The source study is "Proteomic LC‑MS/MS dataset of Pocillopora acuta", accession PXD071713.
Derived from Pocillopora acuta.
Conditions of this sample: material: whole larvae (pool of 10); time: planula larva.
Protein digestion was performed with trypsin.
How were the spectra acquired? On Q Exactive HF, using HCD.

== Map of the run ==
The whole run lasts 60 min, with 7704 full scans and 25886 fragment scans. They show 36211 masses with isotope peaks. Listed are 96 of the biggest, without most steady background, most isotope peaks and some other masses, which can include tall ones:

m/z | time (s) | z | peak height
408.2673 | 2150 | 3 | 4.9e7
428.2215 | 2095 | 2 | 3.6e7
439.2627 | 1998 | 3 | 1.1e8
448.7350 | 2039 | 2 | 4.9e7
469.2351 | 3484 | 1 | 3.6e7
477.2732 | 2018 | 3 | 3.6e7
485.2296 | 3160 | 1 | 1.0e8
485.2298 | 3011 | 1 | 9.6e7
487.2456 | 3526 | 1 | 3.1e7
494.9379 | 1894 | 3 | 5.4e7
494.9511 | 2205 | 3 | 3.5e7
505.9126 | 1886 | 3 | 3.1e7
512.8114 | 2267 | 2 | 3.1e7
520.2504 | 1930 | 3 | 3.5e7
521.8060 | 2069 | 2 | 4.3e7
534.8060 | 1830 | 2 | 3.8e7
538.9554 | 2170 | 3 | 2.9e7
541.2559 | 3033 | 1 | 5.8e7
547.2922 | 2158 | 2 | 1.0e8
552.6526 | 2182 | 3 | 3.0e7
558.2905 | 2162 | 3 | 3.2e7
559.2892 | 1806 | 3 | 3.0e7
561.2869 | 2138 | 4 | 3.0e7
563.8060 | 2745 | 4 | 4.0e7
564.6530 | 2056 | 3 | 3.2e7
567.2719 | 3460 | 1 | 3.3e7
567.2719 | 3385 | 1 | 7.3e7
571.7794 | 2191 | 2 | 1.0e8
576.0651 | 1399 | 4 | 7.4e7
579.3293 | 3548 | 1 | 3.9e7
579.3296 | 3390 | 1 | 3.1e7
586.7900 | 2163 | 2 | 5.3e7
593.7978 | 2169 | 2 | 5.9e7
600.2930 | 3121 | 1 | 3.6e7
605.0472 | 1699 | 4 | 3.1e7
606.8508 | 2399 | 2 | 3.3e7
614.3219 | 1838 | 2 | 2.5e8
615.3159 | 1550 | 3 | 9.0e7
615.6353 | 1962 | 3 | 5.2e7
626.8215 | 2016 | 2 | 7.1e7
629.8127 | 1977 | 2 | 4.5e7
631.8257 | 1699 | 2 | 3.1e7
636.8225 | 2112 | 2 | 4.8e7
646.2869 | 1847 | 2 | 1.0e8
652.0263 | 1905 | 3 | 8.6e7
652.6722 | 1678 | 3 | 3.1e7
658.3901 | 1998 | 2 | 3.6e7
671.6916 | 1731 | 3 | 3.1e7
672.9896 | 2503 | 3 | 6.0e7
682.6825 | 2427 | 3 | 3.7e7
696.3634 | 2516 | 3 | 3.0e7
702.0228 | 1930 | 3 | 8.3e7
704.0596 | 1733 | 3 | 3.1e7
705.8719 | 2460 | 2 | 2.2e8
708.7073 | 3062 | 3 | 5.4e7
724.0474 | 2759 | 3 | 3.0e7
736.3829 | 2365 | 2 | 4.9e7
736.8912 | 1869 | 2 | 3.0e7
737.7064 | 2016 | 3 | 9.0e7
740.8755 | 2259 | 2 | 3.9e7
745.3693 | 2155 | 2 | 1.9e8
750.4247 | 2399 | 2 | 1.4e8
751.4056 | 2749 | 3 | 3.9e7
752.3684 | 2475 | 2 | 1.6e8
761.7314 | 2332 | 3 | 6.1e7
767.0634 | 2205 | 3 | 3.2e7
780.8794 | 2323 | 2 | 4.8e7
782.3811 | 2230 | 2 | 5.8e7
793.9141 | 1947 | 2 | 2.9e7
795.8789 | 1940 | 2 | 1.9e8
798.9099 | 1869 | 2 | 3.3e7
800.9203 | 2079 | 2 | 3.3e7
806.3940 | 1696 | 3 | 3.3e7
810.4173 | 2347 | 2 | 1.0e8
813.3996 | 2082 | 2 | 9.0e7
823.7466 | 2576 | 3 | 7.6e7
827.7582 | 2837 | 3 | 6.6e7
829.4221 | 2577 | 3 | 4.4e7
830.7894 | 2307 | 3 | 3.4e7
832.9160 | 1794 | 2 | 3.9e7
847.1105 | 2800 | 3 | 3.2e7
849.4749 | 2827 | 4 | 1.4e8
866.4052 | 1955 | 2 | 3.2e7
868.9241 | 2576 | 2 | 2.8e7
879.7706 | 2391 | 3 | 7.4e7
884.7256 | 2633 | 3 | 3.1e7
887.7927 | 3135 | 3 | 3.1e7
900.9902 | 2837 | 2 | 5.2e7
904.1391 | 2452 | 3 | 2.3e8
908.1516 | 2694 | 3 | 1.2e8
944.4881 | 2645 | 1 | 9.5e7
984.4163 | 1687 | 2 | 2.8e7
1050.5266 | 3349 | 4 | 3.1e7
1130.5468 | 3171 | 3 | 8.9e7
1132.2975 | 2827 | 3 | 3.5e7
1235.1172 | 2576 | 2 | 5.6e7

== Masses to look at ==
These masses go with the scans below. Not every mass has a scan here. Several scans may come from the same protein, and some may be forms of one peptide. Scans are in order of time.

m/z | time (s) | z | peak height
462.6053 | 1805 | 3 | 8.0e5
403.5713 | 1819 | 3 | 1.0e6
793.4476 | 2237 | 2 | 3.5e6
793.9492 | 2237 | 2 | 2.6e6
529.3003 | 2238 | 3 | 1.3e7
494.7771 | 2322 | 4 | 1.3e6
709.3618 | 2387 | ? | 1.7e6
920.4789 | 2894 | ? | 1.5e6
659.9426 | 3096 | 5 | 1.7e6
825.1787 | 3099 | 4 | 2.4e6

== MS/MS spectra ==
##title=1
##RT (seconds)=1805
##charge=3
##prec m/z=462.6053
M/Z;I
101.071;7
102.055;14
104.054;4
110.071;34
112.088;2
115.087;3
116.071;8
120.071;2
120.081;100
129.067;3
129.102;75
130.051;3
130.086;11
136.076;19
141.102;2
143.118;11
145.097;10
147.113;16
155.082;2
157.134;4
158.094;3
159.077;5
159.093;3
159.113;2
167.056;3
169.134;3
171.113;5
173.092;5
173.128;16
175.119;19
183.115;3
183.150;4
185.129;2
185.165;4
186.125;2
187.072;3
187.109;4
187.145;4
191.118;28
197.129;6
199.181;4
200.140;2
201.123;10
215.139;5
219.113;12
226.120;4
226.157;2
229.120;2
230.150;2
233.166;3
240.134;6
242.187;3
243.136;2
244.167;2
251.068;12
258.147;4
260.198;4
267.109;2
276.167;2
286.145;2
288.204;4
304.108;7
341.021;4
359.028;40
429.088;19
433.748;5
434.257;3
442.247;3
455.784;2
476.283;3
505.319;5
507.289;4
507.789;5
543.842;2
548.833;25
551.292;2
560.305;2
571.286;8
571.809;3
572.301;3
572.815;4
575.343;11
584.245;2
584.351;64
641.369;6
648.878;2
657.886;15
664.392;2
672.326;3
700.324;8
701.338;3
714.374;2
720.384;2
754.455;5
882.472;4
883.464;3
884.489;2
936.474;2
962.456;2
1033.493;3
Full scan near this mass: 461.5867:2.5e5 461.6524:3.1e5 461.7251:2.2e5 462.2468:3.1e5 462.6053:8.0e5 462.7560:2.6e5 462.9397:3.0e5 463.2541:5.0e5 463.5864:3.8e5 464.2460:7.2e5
Peptide call: AFASVRLPQAGLR (confidence 99%)
Ions assigned: immonium Q 101.071; immonium R-NH3 112.088; immonium F 120.081; y(1)-NH3 158.094; y(1) 175.119; a(2) 191.118; b(2) 219.113; ASV-H2O internal 240.134; ASV internal 258.147; y(2) 288.204; y(8)^2 455.784; y(9)^2 505.319; y(10)^2 548.833; y(11)-H2O^2 575.343; y(11)^2 584.351; y(6) 641.369; y(12)-H2O^2 648.878; y(12)^2 657.886; y(7) 754.455

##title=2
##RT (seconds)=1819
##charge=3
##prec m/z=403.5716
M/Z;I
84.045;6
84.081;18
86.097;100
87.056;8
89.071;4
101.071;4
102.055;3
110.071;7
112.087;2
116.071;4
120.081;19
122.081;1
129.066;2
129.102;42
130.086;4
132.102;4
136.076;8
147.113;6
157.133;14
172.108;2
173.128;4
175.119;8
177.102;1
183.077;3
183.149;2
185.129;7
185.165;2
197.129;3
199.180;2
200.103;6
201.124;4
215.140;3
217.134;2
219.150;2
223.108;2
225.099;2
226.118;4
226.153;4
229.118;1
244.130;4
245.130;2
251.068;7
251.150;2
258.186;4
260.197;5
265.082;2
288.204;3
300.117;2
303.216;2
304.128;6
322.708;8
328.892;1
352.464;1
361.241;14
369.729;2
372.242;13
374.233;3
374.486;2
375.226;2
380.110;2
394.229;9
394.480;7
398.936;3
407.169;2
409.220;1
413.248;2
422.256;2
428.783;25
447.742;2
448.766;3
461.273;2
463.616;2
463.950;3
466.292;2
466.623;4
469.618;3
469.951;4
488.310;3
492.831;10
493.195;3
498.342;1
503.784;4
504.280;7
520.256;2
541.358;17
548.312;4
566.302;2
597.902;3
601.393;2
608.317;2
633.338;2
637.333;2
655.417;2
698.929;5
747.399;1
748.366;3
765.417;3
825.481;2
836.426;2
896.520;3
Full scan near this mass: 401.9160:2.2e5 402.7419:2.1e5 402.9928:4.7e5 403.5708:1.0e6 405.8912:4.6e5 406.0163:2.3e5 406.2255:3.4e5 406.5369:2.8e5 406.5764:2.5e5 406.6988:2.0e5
Peptide call: LAQASHLLDKL (confidence 99%)
Ions assigned: immonium Q-NH3 84.045; immonium K-NH3 84.081; immonium L/I 86.097; immonium Q 101.071; immonium H 110.071; y(1) 132.102; a(2) 157.133; b(2) 185.129; y(2) 260.197; y(6)^2 369.729; y(3) 375.226; ASHL internal 409.220; y(7)^2 413.248; y(8)^2 448.766; y(4) 488.310; y(9)-H2O^2 503.784; y(9)-NH3^2 504.280; y(10)^2 548.312; y(5) 601.393; b(6) 608.317; y(7) 825.481; y(8) 896.520

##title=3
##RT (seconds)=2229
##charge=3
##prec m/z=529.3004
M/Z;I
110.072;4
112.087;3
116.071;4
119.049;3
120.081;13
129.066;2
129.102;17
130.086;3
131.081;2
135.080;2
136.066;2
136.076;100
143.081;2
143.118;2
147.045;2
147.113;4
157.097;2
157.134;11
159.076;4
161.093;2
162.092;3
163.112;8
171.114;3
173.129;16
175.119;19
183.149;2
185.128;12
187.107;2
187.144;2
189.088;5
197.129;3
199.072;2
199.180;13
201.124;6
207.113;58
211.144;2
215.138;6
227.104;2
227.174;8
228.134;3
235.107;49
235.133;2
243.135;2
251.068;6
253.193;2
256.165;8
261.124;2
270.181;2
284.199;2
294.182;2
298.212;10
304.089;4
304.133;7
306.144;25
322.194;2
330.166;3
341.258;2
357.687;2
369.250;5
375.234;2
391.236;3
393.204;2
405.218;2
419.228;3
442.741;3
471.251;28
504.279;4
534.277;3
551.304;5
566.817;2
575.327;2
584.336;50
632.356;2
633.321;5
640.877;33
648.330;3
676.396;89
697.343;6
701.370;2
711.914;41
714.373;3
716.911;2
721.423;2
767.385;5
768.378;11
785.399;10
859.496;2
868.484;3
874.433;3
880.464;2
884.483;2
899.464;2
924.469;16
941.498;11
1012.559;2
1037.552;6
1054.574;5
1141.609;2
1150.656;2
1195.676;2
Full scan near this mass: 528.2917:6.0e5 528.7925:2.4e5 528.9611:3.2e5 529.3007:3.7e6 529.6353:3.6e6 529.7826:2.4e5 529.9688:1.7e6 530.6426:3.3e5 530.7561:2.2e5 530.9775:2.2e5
Peptide call: YAALLIGVAYGYRR (confidence 99%)
Ions assigned: immonium R-NH3 112.087; GV-CO internal 129.102; immonium Y 136.076; AA internal 143.081; IG-CO internal 143.118; GV internal 157.097; AL-CO internal 157.134; IG internal 171.114; y(1) 175.119; AL internal 185.128; LL-CO internal 199.180; a(2) 207.113; LL internal 227.174; GVA internal 228.134; b(2) 235.107; AAL internal 256.165; IGV internal 270.181; LIG internal 284.199; ALL internal 298.212; b(3) 306.144; y(5)^2 357.687; AALL internal 369.250; a(4) 391.236; y(6)^2 393.204; b(4) 419.228; y(7)^2 442.741; y(8)^2 471.251; y(4)-NH3 534.277; y(4) 551.304; y(10)^2 584.336; y(11)-NH3^2 632.356; y(11)^2 640.877; y(12)^2 676.396; y(5)-NH3 697.343; y(13)^2 711.914; y(5) 714.373; y(6)-NH3 768.378; y(6) 785.399; y(7) 884.483; y(8)-NH3 924.469; y(8) 941.498; y(9)-NH3 1037.552; y(9) 1054.574

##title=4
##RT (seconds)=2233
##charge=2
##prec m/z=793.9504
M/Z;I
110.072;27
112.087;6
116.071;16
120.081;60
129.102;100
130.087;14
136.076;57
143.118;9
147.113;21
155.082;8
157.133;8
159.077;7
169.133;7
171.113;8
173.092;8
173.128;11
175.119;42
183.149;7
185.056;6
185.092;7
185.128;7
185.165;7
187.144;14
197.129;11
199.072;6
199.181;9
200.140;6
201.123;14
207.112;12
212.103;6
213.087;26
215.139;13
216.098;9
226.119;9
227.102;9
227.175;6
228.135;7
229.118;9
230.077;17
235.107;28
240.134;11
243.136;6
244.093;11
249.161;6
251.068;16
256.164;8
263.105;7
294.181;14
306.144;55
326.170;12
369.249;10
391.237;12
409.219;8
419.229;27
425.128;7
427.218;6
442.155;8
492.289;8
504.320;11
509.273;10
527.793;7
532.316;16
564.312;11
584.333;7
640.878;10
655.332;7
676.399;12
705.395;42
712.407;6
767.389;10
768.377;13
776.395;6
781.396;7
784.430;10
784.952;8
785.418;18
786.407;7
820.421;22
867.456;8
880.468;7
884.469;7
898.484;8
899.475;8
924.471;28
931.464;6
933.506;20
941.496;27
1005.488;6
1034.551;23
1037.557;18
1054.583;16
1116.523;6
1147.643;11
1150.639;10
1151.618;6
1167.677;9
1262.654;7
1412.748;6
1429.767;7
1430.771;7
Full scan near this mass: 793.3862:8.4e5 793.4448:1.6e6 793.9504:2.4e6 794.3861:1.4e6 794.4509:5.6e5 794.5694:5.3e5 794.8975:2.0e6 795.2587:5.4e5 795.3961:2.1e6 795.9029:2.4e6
Peptide call: YAALLIGVAYGYRR via the M+1 peak (confidence 99%)
Ions assigned: immonium R-NH3 112.087; immonium Y 136.076; y(1) 175.119; a(2) 207.112; GVA internal 228.135; b(2) 235.107; AAL internal 256.164; b(3) 306.144; AALL internal 369.249; a(4) 391.237; b(4) 419.229; a(5) 504.320; y(9)^2 527.793; b(5) 532.316; y(10)^2 584.333; y(11)^2 640.878; y(12)^2 676.399; y(6)-NH3 768.377; p-H2O^2 784.430; y(6) 785.418; y(7)-NH3 867.456; y(7) 884.469; y(8)-NH3 924.471; y(8) 941.496; y(9)-NH3 1037.557; y(9) 1054.583; y(10)-NH3 1150.639; y(10) 1167.677

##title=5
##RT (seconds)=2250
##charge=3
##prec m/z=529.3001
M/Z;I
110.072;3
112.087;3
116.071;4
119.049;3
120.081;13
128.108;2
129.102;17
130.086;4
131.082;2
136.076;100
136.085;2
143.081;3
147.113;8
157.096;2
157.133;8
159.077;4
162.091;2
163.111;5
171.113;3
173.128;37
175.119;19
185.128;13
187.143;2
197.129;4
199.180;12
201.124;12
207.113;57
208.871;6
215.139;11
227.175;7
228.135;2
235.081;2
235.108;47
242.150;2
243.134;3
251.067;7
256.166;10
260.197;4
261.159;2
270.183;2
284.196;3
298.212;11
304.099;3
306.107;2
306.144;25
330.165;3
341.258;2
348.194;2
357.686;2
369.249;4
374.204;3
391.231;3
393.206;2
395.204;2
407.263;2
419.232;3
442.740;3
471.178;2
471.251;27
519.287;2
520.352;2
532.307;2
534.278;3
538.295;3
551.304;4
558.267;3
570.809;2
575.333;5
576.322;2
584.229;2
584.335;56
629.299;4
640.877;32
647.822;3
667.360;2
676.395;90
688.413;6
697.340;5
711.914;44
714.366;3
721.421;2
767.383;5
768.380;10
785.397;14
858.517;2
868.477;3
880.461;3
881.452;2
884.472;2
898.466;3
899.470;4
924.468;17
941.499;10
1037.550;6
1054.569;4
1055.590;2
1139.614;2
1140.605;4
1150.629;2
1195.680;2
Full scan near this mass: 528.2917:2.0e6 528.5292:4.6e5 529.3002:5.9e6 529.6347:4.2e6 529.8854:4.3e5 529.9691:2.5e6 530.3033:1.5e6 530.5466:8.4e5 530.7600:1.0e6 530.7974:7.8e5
The same precursor as scan 3 and at about the same time. Recurring here: that scan's y(7)^2, y(8), y(8)^2, y(9), y(10)^2, y(11)^2, y(12)^2 and y(13)^2.
Peptide call: YAALLIGVAYGYRR (confidence 99%)
Ions assigned: immonium R-NH3 112.087; GV-CO internal 129.102; immonium Y 136.076; AA internal 143.081; GV internal 157.096; AL-CO internal 157.133; IG internal 171.113; y(1) 175.119; AL internal 185.128; LL-CO internal 199.180; a(2) 207.113; LL internal 227.175; GVA internal 228.135; b(2) 235.108; AAL internal 256.166; IGV internal 270.183; LIG internal 284.196; ALL internal 298.212; b(3) 306.144; y(5)^2 357.686; AALL internal 369.249; a(4) 391.231; y(6)^2 393.206; b(4) 419.232; y(7)^2 442.740; y(8)^2 471.251; b(5) 532.307; y(4)-NH3 534.278; y(4) 551.304; y(10)^2 584.335; y(11)^2 640.877; y(12)^2 676.395; y(5)-NH3 697.340; y(13)^2 711.914; y(5) 714.366; y(6)-NH3 768.380; y(6) 785.397; y(7) 884.472; y(8)-NH3 924.468; y(8) 941.499; y(9)-NH3 1037.550; y(9) 1054.569; y(10)-NH3 1150.629

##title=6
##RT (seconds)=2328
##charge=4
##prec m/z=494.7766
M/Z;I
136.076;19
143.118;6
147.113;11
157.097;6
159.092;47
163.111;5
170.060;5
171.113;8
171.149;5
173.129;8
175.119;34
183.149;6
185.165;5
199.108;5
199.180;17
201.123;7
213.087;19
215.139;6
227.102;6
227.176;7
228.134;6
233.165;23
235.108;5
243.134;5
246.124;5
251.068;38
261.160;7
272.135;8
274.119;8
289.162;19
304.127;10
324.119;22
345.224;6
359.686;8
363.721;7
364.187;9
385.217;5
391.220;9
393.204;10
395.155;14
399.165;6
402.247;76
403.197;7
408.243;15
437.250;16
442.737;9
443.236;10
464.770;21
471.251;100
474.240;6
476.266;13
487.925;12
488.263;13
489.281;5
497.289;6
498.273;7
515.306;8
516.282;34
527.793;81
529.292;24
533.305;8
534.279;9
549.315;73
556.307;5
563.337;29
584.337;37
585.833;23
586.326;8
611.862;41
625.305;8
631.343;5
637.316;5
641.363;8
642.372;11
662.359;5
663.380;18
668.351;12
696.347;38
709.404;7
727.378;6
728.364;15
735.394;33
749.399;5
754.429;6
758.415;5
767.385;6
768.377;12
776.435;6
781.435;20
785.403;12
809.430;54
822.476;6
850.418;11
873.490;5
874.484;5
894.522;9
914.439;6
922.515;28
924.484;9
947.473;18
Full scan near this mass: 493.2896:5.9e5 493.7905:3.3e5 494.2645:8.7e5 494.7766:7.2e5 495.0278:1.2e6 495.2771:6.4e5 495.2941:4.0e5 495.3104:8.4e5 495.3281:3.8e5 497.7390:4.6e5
Against scan 3, this peptide measures about 390.20 Da heavier. Recurring here: scan 3's y(1), y(6), y(6)^2, y(7)^2, y(8)^2 and y(10)^2. Shifted by that mass: that scan's b(2) to 625.305 (b(5) here), b(3) to 696.347 (b(6) here), b(4) to 809.430 (b(7) here).
Peptide call: FSRYAALLIGVAYGYRR (confidence 99%)
Ions assigned: immonium Y 136.076; y(1) 175.119; GVA internal 228.134; b(2) 235.108; y(6)^2 393.204; y(7)^2 442.737; y(8)^2 471.251; y(9)^2 527.793; y(4)-NH3 534.279; y(10)^2 584.337; b(5) 625.305; a(6) 668.351; b(6) 696.347; y(6)-NH3 768.377; a(7) 781.435; y(6) 785.403; b(7) 809.430; a(8) 894.522; b(8) 922.515

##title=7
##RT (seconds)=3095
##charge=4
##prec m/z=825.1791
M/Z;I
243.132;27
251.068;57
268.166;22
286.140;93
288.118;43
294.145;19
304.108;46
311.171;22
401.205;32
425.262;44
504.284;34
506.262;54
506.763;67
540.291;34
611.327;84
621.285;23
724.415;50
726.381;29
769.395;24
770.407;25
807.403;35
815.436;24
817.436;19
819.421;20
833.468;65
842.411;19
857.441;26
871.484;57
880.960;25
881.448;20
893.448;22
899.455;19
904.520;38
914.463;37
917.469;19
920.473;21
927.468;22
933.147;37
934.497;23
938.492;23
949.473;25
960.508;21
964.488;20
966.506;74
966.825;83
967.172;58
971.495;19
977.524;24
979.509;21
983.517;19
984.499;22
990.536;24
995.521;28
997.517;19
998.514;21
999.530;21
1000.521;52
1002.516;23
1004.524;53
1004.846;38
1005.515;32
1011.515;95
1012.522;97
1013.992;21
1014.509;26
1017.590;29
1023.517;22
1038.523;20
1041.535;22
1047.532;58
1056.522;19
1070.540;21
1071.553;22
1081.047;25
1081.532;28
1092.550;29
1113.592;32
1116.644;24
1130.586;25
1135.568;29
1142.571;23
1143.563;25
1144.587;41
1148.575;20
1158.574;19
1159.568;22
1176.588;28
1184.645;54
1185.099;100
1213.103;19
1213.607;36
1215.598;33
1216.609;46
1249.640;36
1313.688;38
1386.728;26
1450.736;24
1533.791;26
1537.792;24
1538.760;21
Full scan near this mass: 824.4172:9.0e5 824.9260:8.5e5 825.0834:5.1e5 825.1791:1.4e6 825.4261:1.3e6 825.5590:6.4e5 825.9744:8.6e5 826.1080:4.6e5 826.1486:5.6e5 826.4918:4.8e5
Peptide call: GVEITGEIKPEYSEILSHEALEFLADLHR via the M+2 peak (confidence 99%)
Ions assigned: b(3) 286.140; TGE internal 288.118; EITG internal 401.205; y(3) 425.262; y(4) 540.291; y(5) 611.327; y(6) 724.415; y(13)^2 769.395; y(14)-NH3^2 817.436; y(7) 871.484; b(17)-H2O^2 914.463; y(16)-NH3^2 938.492; y(25)^3 966.506; b(27)^3 995.521; y(8) 1000.521; b(19)-H2O^2 1047.532; b(19)^2 1056.522; y(9) 1113.592; b(21)^2 1148.575; y(20)-NH3^2 1176.588; y(10) 1184.645; y(20)^2 1185.099; b(22)^2 1213.103; b(22)^2 M+1 1213.607; y(11) 1313.688; y(12) 1450.736; y(13) 1537.792

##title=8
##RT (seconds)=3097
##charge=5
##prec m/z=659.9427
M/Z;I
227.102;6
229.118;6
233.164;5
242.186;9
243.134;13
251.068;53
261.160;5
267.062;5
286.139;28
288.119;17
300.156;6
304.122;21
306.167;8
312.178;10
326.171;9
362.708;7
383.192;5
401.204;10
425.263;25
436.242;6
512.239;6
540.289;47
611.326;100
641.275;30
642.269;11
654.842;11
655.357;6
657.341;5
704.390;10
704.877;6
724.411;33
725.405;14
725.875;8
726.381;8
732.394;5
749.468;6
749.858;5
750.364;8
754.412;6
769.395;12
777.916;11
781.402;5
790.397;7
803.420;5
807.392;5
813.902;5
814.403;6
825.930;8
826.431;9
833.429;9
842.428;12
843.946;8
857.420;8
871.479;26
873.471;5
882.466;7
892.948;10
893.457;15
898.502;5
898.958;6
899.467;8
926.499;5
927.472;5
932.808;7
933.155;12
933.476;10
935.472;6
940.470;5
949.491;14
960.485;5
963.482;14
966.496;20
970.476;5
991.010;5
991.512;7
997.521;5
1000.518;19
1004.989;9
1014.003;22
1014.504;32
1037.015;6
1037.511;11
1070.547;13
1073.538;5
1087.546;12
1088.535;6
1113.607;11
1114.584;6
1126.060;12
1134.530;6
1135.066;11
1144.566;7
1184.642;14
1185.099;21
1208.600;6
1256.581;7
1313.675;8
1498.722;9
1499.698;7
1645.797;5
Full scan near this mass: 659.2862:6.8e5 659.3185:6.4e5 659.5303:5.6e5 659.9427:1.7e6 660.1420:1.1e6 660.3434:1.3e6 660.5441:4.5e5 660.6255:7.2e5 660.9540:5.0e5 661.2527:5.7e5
Peptide call: GVEITGEIKPEYSEILSHEALEFLADLHR (confidence 99%)
Ions assigned: b(3) 286.139; TGE internal 288.119; GEI internal 300.156; y(5)^2 306.167; y(2) 312.178; y(6)^2 362.708; EITG internal 401.204; y(3) 425.263; y(7)^2 436.242; y(4) 540.289; y(5) 611.326; y(11)^2 657.341; y(6) 724.411; y(12)^2 725.875; y(12)^2 M+1 726.381; y(13)^2 769.395; b(8)-H2O 781.402; y(20)^3 790.397; b(15)-H2O^2 814.403; y(14)^2 825.930; y(14)^2 M+1 826.431; y(7) 871.479; y(15)-H2O^2 873.471; y(15)^2 882.466; y(24)^3 932.808; y(25)^3 966.496; y(8) 1000.518; y(9) 1113.607; y(10) 1184.642; y(20)^2 1185.099; y(11) 1313.675

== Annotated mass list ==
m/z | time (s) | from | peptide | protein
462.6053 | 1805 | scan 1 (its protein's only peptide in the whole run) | AFASVRLPQAGLR | WD repeat domain phosphoinositide-interacting protein 2 (A0A3M6UGB3) (rests on one peptide)
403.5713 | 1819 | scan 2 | LAQASHLLDKL | malate synthase (A0A3M6TJZ4)
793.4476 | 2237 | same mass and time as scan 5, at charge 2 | YAALLIGVAYGYRR | ATP synthase F(0) complex subunit e, mitochondrial (A0AAU9XVK2)
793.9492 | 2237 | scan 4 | YAALLIGVAYGYRR via the M+1 peak | ATP synthase F(0) complex subunit e, mitochondrial (A0AAU9XVK2)
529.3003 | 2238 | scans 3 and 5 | YAALLIGVAYGYRR | ATP synthase F(0) complex subunit e, mitochondrial (A0AAU9XVK2)
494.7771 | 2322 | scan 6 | FSRYAALLIGVAYGYRR | ATP synthase F(0) complex subunit e, mitochondrial (A0AAU9XVK2)
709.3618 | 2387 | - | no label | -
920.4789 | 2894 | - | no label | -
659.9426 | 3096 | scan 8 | GVEITGEIKPEYSEILSHEALEFLADLHR | malate synthase (A0A3M6TJZ4)
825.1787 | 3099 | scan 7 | GVEITGEIKPEYSEILSHEALEFLADLHR via the M+2 peak | malate synthase (A0A3M6TJZ4)

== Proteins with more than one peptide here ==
- Scans 2, 7 and 8: 2 peptides of malate synthase (pdam_00022585, A0A3M6TJZ4, Pocillopora damicornis). These scans cover residues 6-34 and 493-503 of its 528 residues.
- Scans 3, 4, 5 and 6: 2 peptides of ATP synthase F(0) complex subunit e, mitochondrial (PMEA_00030259, A0AAU9XVK2, Pocillopora meandrina). These scans cover residues 11-27 of its 67 residues.